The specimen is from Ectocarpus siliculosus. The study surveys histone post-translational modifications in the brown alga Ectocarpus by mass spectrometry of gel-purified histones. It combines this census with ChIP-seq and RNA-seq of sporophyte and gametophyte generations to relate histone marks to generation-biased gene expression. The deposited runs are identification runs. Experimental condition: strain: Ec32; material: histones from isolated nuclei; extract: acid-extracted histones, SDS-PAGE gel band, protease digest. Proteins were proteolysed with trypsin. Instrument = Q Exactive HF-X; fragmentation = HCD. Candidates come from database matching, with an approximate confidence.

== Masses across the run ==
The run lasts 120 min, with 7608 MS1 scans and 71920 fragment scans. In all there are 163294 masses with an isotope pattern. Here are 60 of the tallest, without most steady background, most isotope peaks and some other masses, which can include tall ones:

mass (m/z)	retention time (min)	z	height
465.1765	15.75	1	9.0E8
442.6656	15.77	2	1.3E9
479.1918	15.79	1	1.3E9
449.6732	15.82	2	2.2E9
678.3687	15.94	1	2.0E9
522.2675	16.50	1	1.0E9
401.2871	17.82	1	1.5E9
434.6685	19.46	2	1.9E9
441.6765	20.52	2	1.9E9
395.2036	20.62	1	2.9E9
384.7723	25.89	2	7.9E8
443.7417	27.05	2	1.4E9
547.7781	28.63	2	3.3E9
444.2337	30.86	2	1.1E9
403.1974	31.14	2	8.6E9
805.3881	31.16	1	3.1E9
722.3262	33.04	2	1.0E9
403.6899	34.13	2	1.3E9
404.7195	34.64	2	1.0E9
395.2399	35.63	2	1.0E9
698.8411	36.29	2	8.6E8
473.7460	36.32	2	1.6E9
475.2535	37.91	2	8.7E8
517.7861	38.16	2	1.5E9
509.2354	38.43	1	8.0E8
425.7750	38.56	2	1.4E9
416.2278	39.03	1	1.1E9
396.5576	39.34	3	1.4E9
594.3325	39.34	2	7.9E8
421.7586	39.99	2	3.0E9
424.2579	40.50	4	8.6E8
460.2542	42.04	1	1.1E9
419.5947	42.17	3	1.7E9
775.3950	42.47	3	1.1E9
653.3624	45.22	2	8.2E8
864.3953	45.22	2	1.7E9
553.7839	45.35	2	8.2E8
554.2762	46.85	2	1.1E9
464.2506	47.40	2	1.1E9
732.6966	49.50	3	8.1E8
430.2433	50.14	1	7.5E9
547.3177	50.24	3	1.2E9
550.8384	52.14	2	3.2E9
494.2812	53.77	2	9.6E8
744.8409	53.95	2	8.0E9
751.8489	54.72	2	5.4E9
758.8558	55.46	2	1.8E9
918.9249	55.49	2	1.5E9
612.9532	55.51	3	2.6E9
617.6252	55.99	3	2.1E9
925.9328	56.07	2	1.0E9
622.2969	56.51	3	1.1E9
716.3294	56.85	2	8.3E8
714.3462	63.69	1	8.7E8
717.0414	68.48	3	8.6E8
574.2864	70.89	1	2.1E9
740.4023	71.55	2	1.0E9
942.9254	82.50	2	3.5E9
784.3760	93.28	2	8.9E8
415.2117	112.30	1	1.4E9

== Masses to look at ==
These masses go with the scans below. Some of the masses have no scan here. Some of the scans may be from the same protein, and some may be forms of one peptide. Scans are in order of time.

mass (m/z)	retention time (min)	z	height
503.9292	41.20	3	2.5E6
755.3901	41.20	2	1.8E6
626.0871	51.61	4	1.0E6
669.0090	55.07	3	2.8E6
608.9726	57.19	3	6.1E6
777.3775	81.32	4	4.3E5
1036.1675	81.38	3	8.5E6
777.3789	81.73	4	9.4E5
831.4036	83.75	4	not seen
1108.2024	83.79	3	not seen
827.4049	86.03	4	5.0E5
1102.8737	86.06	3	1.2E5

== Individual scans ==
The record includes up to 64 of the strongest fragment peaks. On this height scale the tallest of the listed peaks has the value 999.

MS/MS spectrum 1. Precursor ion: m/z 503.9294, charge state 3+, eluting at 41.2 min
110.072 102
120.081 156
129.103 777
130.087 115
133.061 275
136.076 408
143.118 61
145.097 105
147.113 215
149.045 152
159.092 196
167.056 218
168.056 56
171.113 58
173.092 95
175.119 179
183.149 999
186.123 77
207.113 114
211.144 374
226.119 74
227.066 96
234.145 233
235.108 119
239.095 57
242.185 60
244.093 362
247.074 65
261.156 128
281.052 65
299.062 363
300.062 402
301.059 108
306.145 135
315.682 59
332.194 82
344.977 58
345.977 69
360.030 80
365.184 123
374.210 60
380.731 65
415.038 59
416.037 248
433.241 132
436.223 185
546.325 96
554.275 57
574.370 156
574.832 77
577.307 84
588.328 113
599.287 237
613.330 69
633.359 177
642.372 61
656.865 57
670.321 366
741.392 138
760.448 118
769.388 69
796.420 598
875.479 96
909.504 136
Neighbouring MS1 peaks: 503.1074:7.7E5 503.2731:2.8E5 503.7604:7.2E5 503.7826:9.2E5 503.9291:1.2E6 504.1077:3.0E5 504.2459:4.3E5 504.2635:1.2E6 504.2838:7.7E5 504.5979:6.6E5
Sequences that fit: {"DQIKQQVAYAMSK": "99%"}
From: a variant or close relative of Ribulose bisphosphate carboxylase small subunit (rbcS, P24395)
Fragment ions:
- 129.103: y1-H2O
- 130.087: y1-NH3
- 136.076: imm(Y)
- 147.113: y1
- 227.066: b2-NH3
- 234.145: y2
- 244.093: b2
- 306.145: AYA internal
- 365.184: y3
- 436.223: y4
- 577.307: y10^2
- 599.287: y5
- 613.330: b5
- 670.321: y6
- 741.392: b6
- 769.388: y7

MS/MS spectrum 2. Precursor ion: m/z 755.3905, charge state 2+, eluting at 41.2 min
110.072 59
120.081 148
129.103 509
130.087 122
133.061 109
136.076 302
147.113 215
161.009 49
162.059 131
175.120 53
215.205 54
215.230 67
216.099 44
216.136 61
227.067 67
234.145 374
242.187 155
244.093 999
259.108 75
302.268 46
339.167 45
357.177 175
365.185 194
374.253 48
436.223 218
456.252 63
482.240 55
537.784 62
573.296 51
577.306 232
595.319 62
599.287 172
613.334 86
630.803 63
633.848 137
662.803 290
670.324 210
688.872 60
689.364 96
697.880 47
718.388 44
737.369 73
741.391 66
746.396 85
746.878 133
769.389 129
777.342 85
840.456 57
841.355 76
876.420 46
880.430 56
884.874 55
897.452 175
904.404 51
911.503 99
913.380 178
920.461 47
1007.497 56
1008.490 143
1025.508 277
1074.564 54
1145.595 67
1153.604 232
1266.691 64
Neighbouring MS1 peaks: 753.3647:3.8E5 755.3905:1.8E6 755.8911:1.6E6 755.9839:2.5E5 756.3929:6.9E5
The same neutral mass as scan 1, at another charge and at about the same time. The peaks in common include scan 1's y1, y2, y3, y4, y5, y6, y7 and y10^2.
Sequences that fit: {"DQIKQQVAYAMSK": "99%"}
From: a variant or close relative of Ribulose bisphosphate carboxylase small subunit (rbcS, P24395)
Fragment ions:
- 129.103: y1-H2O
- 130.087: y1-NH3
- 136.076: imm(Y)
- 147.113: y1
- 216.099: a2
- 216.136: y2-H2O
- 227.067: b2-NH3
- 234.145: y2
- 242.187: IK internal
- 244.093: b2
- 339.167: b3-H2O
- 357.177: b3
- 365.185: y3
- 436.223: y4
- 456.252: b8^2
- 537.784: b9^2
- 573.296: b10^2
- 577.306: y10^2
- 595.319: b5-H2O
- 599.287: y5
- 613.334: b5
- 633.848: y11^2
- 670.324: y6
- 688.872: y12-H2O^2
- 689.364: y12-NH3^2
- 697.880: y12^2
- 741.391: b6
- 746.878: parent-NH3^2
- 769.389: y7
- 840.456: b7
- 880.430: y8-NH3
- 897.452: y8
- 911.503: b8
- 1007.497: y9-H2O
- 1008.490: y9-NH3
- 1025.508: y9
- 1074.564: b9
- 1145.595: b10
- 1153.604: y10
- 1266.691: y11

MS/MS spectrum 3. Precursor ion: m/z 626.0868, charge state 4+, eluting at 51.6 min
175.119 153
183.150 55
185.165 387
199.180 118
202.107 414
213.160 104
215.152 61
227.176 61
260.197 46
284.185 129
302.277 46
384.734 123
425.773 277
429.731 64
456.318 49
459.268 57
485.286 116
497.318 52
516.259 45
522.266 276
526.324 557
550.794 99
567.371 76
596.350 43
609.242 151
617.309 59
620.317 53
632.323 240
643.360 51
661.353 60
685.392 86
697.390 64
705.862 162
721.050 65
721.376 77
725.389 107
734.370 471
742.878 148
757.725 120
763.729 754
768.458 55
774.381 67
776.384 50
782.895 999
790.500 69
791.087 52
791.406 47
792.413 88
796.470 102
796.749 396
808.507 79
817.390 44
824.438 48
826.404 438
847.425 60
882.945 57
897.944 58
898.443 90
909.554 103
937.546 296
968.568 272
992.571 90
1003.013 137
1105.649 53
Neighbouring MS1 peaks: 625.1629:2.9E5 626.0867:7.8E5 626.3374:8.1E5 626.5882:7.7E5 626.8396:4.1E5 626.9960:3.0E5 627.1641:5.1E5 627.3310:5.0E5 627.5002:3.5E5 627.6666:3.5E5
Sequences that fit: {"IVQRPITEPGFYLERNEVQGR": "99%"}
From: a variant or close relative of Ribulose bisphosphate carboxylase small subunit (rbcS, P24395)
Fragment ions:
- 175.119: y1
- 185.165: a2
- 213.160: b2
- 429.731: y7^2
- 459.268: y4
- 497.318: b4
- 522.266: y13^3
- 550.794: y9^2
- 632.323: y10^2
- 705.862: y11^2
- 721.050: y18^3
- 734.370: y12^2
- 763.729: y19^3
- 774.381: y13-NH3^2
- 782.895: y13^2
- 790.500: b7-H2O
- 796.749: y20^3
- 808.507: b7
- 847.425: y14^2
- 897.944: y15^2
- 898.443: y15^2 M+1
- 909.554: a8
- 937.546: b8
- 1003.013: y17^2

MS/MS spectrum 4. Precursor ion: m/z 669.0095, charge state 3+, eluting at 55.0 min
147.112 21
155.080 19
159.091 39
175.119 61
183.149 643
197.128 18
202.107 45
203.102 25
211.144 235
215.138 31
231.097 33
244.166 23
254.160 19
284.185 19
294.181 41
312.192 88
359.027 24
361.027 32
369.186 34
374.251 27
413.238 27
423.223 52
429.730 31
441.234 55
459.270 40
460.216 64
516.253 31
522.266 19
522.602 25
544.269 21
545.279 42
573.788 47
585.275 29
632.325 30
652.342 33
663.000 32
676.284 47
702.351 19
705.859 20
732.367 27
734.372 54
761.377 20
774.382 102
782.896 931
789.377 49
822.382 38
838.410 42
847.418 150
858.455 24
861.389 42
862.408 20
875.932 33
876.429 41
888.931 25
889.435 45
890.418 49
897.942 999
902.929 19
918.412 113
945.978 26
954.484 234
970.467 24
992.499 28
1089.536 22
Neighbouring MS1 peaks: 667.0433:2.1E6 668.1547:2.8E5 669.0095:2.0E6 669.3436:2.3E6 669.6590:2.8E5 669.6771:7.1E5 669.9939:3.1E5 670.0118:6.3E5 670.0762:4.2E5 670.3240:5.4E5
Compared with scan 3, the neutral mass is about 496.31 Da lighter. Recurring here: that scan's y4, y7^2, y10^2, y11^2, y12^2, y13^2, y14^2 and y15^2. Shifted by that mass: that scan's b7 to 312.192 (b3 here), b8 to 441.234 (b4 here).
Sequences that fit: {"PITEPGFYLERNEVQGR": "99%"}
From: a variant or close relative of Ribulose bisphosphate carboxylase small subunit (rbcS, P24395)
Fragment ions:
- 155.080: PG internal
- 175.119: y1
- 183.149: a2
- 197.128: IT-H2O internal
- 203.102: TE-CO internal
- 211.144: b2
- 215.138: IT internal
- 231.097: TE internal
- 294.181: b3-H2O
- 312.192: b3
- 413.238: a4
- 423.223: b4-H2O
- 429.730: y7^2
- 441.234: b4
- 459.270: y4
- 632.325: y10^2
- 652.342: b11^2
- 663.000: parent-H2O^3
- 702.351: y6
- 705.859: y11^2
- 734.372: y12^2
- 774.382: y13-NH3^2
- 782.896: y13^2
- 838.410: y14-H2O^2
- 847.418: y14^2
- 858.455: y7
- 888.931: y15-H2O^2
- 889.435: y15-NH3^2
- 897.942: y15^2
- 945.978: y16-NH3^2
- 954.484: y16^2
- 970.467: y8-NH3

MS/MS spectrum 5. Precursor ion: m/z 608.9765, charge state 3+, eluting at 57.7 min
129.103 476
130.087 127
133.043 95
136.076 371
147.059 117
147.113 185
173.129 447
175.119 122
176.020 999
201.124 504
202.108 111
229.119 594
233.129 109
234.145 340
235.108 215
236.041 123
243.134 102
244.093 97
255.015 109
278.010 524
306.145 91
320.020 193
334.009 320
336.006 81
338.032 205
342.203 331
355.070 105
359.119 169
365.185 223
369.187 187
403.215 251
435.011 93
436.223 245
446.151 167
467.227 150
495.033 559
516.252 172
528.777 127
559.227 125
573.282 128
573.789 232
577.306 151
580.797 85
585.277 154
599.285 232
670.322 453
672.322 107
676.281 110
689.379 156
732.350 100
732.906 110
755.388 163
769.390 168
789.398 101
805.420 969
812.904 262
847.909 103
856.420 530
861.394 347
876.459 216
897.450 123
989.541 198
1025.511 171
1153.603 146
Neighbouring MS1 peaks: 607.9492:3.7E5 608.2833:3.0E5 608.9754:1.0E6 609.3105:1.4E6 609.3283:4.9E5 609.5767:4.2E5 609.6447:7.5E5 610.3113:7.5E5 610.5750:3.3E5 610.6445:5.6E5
Against scan 2, the neutral mass is about 315.14 Da heavier. Shared peaks include scan 2's y4, y5, y6, y7, y8, y9, y10 and y10^2. Moved by the same mass: that scan's b3 to 672.322 (b6 here).
Sequences that fit: {"LSDDQIKQQVAYAMSK": "99%"}
From: a variant or close relative of Ribulose bisphosphate carboxylase small subunit (rbcS, P24395)
Fragment ions:
- 129.103: y1-H2O
- 130.087: y1-NH3
- 136.076: imm(Y)
- 147.113: y1
- 173.129: a2
- 201.124: b2
- 234.145: y2
- 306.145: AYA internal
- 359.119: DDQ internal
- 365.185: y3
- 436.223: y4
- 446.151: SDDQ internal
- 577.306: y10^2
- 599.285: y5
- 670.322: y6
- 672.322: b6
- 755.388: y13^2
- 769.390: y7
- 812.904: y14^2
- 847.909: y15-NH3^2
- 856.420: y15^2
- 897.450: y8
- 1025.511: y9
- 1153.603: y10

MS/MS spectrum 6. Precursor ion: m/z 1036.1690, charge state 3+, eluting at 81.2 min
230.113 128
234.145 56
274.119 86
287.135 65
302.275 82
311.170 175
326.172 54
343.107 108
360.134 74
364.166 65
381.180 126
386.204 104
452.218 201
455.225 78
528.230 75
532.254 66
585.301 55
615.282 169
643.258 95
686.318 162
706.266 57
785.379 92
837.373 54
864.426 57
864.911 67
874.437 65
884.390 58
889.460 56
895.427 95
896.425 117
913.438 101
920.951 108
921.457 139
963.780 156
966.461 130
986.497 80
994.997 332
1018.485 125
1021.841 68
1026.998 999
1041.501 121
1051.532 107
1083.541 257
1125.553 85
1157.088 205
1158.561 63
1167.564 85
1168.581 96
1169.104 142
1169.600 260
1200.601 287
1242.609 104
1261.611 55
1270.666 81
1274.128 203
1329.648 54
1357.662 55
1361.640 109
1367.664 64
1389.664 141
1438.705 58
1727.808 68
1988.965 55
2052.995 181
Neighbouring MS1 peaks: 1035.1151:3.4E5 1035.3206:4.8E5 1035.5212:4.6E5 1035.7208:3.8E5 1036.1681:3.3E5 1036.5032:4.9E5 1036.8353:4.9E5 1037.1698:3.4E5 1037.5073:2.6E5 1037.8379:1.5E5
Sequences that fit: {"VTQGC(pam)FSFLPDLSDDQIKQQVAYAM(ox)SK": "90%"}
From: a variant or close relative of Ribulose bisphosphate carboxylase small subunit (rbcS, P24395)
Fragment ions:
- 230.113: TQ internal
- 234.145: y2
- 287.135: TQG internal
- 311.170: b3-H2O
- 326.172: LPD internal
- 360.134: QGC(pam) internal
- 381.180: y3
- 386.204: b4
- 452.218: y4
- 528.230: PDLSD internal
- 585.301: y10^2
- 615.282: y5
- 643.258: PDLSDD internal
- 686.318: y6
- 785.379: y7
- 864.426: y15^2
- 895.427: y8-H2O
- 896.425: y8-NH3
- 913.438: y8
- 920.951: y16^2
- 921.457: y16^2 M+1
- 994.997: y18-CH4SO^2
- 1018.485: y18-NH3^2
- 1026.998: y18^2
- 1041.501: y9
- 1083.541: y19^2
- 1157.088: y20^2
- 1169.600: y10
- 1200.601: y21^2
- 1274.128: y22^2
- 1357.662: y24-CH4SO^2
- 1361.640: b12-H2O
- 1389.664: y24^2
- 1727.808: y15
- 2052.995: y18

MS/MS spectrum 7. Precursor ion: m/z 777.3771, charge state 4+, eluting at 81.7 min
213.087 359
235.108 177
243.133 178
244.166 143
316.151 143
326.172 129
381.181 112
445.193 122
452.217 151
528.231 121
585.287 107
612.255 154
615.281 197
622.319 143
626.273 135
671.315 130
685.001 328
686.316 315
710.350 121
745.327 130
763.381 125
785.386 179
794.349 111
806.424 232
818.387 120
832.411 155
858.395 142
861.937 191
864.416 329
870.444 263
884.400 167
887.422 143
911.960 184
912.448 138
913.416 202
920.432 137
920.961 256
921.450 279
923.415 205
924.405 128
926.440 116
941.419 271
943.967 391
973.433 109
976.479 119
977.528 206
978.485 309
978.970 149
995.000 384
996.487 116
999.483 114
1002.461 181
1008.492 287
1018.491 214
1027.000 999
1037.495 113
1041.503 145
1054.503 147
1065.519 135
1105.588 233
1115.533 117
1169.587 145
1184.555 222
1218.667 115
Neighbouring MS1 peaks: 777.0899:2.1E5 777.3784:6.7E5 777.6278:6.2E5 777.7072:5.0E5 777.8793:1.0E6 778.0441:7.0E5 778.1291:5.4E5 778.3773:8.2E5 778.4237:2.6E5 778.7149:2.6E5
Same neutral mass as scan 6, in a different charge state and at about the same time. The peaks in common include that scan's y5, y6, y7, y9, y10, y15^2, y16^2 and y18^2.
Sequences that fit: {"VTQGC(pam)FSFLPDLSDDQIKQQVAYAM(ox)SK": "65%"}
From: a variant or close relative of Ribulose bisphosphate carboxylase small subunit (rbcS, P24395), if the peptide is right
Fragment ions:
- 213.087: PD internal
- 235.108: FS internal
- 316.151: DLS internal
- 326.172: LPD internal
- 381.181: y3
- 452.217: y4
- 528.231: PDLSD internal
- 615.281: y5
- 622.319: y6-CH4SO
- 685.001: y18^3
- 686.316: y6
- 763.381: y13^2
- 785.386: y7
- 794.349: b7
- 864.416: y15^2
- 911.960: y16-H2O^2
- 912.448: y16-NH3^2
- 920.961: y16^2
- 923.415: b8-H2O
- 941.419: b8
- 995.000: y18-CH4SO^2
- 1018.491: y18-NH3^2
- 1027.000: y18^2
- 1041.503: y9
- 1054.503: b9
- 1169.587: y10

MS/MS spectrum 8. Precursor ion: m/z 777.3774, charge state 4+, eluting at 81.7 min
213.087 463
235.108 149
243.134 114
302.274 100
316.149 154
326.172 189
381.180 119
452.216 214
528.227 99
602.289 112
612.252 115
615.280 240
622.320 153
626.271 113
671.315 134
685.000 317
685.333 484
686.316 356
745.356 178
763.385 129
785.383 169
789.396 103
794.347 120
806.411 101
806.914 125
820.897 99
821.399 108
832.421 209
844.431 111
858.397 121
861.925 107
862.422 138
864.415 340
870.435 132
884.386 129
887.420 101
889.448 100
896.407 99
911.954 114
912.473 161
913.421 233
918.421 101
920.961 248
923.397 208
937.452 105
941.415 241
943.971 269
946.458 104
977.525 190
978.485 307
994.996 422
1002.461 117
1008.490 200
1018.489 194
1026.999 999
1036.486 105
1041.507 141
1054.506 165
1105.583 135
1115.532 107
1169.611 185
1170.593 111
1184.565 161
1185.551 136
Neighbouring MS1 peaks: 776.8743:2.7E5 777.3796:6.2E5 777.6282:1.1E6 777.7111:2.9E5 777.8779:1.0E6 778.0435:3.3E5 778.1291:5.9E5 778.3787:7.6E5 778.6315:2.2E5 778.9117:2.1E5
The same neutral mass as scan 6, at another charge and at about the same time. The peaks in common include that scan's y4, y5, y6, y7, y9, y15^2, y16^2 and y18^2.
Sequences that fit: {"VTQGC(pam)FSFLPDLSDDQIKQQVAYAM(ox)SK": "65%"}
From: a variant or close relative of Ribulose bisphosphate carboxylase small subunit (rbcS, P24395), if the peptide is right
Fragment ions:
- 213.087: PD internal
- 235.108: FS internal
- 316.149: DLS internal
- 326.172: LPD internal
- 381.180: y3
- 452.216: y4
- 528.227: PDLSD internal
- 615.280: y5
- 622.320: y6-CH4SO
- 685.000: y18^3
- 685.333: y18^3 M+1
- 686.316: y6
- 763.385: y13^2
- 785.383: y7
- 794.347: b7
- 820.897: y14^2
- 821.399: y14^2 M+1
- 832.421: y15-CH4SO^2
- 864.415: y15^2
- 896.407: y8-NH3
- 911.954: y16-H2O^2
- 913.421: a8
- 920.961: y16^2
- 923.397: b8-H2O
- 941.415: b8
- 994.996: y18-CH4SO^2
- 1018.489: y18-NH3^2
- 1026.999: y18^2
- 1036.486: b9-H2O
- 1041.507: y9
- 1054.506: b9

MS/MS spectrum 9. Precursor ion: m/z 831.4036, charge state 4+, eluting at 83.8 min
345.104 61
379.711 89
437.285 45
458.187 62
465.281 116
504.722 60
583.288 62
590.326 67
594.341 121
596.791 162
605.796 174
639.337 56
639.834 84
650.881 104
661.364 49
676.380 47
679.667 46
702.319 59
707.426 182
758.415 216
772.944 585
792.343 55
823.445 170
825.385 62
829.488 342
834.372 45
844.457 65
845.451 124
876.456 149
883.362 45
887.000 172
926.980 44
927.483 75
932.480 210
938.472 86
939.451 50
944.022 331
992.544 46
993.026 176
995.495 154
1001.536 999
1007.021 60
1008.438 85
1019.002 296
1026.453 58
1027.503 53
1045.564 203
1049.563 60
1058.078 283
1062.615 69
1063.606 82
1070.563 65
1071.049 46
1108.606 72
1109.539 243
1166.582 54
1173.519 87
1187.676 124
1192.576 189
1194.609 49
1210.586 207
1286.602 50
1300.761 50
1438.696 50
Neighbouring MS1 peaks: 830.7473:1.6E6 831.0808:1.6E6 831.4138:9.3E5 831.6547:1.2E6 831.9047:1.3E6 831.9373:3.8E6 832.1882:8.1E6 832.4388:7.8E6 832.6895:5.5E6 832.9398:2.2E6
Sequences that fit: {"M(ox)RVTQGCFSFLPDLSDDQIKQQVAYAMSK": "60%"}
From: a variant or close relative of Ribulose bisphosphate carboxylase small subunit (rbcS, P24395), if the peptide is right
Fragment ions:
- 504.722: b9-H2O^2
- 679.667: y18^3
- 792.343: b7
- 1008.438: b9-H2O
- 1019.002: y18^2
- 1026.453: b9
- 1173.519: b10
- 1192.576: y21^2
- 1286.602: b11

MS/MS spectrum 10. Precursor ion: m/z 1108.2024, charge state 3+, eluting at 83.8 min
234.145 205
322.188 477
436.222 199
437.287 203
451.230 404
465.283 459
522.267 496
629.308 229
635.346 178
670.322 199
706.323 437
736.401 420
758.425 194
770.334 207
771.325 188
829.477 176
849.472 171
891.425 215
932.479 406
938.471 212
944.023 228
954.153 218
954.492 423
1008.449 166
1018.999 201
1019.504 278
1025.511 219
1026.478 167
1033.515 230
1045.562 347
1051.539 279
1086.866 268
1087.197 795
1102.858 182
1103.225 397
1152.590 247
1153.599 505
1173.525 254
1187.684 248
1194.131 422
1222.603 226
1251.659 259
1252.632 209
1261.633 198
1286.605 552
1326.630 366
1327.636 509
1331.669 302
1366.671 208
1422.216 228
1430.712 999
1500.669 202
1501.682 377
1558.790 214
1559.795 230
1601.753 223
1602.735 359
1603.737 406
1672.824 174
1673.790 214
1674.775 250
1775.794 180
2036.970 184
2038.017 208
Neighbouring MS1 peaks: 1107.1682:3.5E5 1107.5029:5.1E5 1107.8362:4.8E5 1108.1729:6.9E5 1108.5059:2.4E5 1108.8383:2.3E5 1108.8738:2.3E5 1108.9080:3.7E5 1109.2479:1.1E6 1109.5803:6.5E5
Relative to scan 5, this peptide measures about 1497.68 Da heavier. Shared peaks include scan 5's y2, y4, y6, y9 and y10.
Sequences that fit: {"M(ox)RVTQGCFSFLPDLSDDQIKQQVAYAMSK": "90%"}
From: a variant or close relative of Ribulose bisphosphate carboxylase small subunit (rbcS, P24395)
Fragment ions:
- 234.145: y2
- 436.222: y4
- 670.322: y6
- 1008.449: b9-H2O
- 1018.999: y18^2
- 1019.504: y18^2 M+1
- 1025.511: y9
- 1086.866: parent-CH4SO^3
- 1087.197: parent-CH4SO^3 M+1
- 1153.599: y10
- 1173.525: b10
- 1222.603: b11-CH4SO
- 1286.605: b11
- 2036.970: y18

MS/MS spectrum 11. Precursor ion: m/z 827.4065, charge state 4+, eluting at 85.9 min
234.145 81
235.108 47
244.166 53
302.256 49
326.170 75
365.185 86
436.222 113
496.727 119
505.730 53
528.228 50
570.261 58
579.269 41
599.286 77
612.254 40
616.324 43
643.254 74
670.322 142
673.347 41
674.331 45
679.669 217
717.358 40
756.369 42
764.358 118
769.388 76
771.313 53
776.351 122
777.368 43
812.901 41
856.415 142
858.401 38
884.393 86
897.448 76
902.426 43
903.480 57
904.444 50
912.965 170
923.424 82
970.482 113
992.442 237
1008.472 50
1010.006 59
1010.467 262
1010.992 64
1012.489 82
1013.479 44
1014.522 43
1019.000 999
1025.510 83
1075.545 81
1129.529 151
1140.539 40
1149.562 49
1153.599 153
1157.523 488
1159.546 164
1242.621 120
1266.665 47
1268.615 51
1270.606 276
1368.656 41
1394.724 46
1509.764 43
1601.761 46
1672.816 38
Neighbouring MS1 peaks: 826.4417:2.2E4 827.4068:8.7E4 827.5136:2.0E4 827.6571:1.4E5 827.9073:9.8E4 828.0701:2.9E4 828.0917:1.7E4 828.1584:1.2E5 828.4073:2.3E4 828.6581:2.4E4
Relative to scan 10, this peptide measures about 15.99 Da lighter. The peaks in common include scan 10's y2, y4, y6, y9, y10 and y18^2. Shifted by that mass: that scan's b10 to 1157.523, b11 to 1270.606.
Sequences that fit: {"MRVTQGCFSFLPDLSDDQIKQQVAYAMSK": "99%"}
From: a variant or close relative of Ribulose bisphosphate carboxylase small subunit (rbcS, P24395)
Fragment ions:
- 234.145: y2
- 235.108: FS internal
- 326.170: LPD internal
- 365.185: y3
- 436.222: y4
- 496.727: b9-H2O^2
- 505.730: b9^2
- 528.228: PDLSD internal
- 570.261: b10-H2O^2
- 579.269: b10^2
- 599.286: y5
- 616.324: b5
- 643.254: PDLSDD internal
- 670.322: y6
- 673.347: b6
- 679.669: y18^3
- 717.358: y19^3
- 769.388: y7
- 776.351: b7
- 812.901: y14^2
- 856.415: y15^2
- 897.448: y8
- 904.444: y16-NH3^2
- 912.965: y16^2
- 923.424: b8
- 970.482: y17^2
- 992.442: b9-H2O
- 1008.472: y9-NH3
- 1010.006: y18-H2O^2
- 1010.467: b9
- 1019.000: y18^2
- 1025.510: y9
- 1075.545: y19^2
- 1129.529: a10
- 1153.599: y10
- 1157.523: b10
- 1270.606: b11
- 1394.724: y12
- 1509.764: y13

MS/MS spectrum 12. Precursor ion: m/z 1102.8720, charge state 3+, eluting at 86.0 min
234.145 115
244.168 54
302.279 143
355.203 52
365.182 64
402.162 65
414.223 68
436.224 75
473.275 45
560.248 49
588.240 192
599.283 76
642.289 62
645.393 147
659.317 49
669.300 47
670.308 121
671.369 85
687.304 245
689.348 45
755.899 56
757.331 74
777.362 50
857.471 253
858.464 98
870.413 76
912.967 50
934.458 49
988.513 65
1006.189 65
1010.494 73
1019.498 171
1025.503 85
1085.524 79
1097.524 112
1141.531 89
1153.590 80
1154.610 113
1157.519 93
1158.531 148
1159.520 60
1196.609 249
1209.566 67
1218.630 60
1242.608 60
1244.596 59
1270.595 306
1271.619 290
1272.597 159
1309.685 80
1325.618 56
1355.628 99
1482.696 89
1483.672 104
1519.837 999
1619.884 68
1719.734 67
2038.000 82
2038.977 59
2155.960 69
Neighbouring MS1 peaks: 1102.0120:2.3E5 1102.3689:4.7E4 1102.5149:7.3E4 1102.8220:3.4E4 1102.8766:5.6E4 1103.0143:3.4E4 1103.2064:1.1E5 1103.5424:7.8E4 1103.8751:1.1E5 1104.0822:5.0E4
The same neutral mass as scan 11, in a different charge state and at about the same time. The peaks in common include that scan's b11, y2, y3, y4, y5, y9, y10 and y16^2.
Sequences that fit: {"MRVTQGCFSFLPDLSDDQIKQQVAYAMSK": "90%"}
From: a variant or close relative of Ribulose bisphosphate carboxylase small subunit (rbcS, P24395)
Fragment ions:
- 234.145: y2
- 365.182: y3
- 436.224: y4
- 599.283: y5
- 912.967: y16^2
- 1010.494: y18-NH3^2
- 1025.503: y9
- 1141.531: b20^2
- 1153.590: y10
- 1157.519: b10
- 1242.608: a11
- 1270.595: b11
- 1482.696: b13

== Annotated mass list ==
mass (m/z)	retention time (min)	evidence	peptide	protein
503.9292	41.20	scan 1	DQIKQQVAYAMSK	a variant or close relative of rbcS
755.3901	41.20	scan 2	DQIKQQVAYAMSK	a variant or close relative of rbcS
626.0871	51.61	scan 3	IVQRPITEPGFYLERNEVQGR	a variant or close relative of rbcS
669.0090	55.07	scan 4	PITEPGFYLERNEVQGR	a variant or close relative of rbcS
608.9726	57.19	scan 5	LSDDQIKQQVAYAMSK	a variant or close relative of rbcS
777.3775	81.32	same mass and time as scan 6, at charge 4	VTQGC(pam)FSFLPDLSDDQIKQQVAYAM(ox)SK	a variant or close relative of rbcS
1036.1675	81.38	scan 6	VTQGC(pam)FSFLPDLSDDQIKQQVAYAM(ox)SK	a variant or close relative of rbcS
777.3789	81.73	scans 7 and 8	VTQGC(pam)FSFLPDLSDDQIKQQVAYAM(ox)SK (uncertain)	a variant or close relative of rbcS, if the peptide is right
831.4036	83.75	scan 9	M(ox)RVTQGCFSFLPDLSDDQIKQQVAYAMSK (uncertain)	a variant or close relative of rbcS, if the peptide is right
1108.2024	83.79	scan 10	M(ox)RVTQGCFSFLPDLSDDQIKQQVAYAMSK	a variant or close relative of rbcS
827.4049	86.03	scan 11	MRVTQGCFSFLPDLSDDQIKQQVAYAMSK	a variant or close relative of rbcS
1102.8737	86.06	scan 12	MRVTQGCFSFLPDLSDDQIKQQVAYAMSK	a variant or close relative of rbcS

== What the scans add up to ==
- Scans 1, 2, 3, 4, 5, 6, 10, 11 and 12: 6 peptides of Ribulose bisphosphate carboxylase small subunit (rbcS, P24395) or of its close relatives. Scans 7, 8 and 9 may belong here too.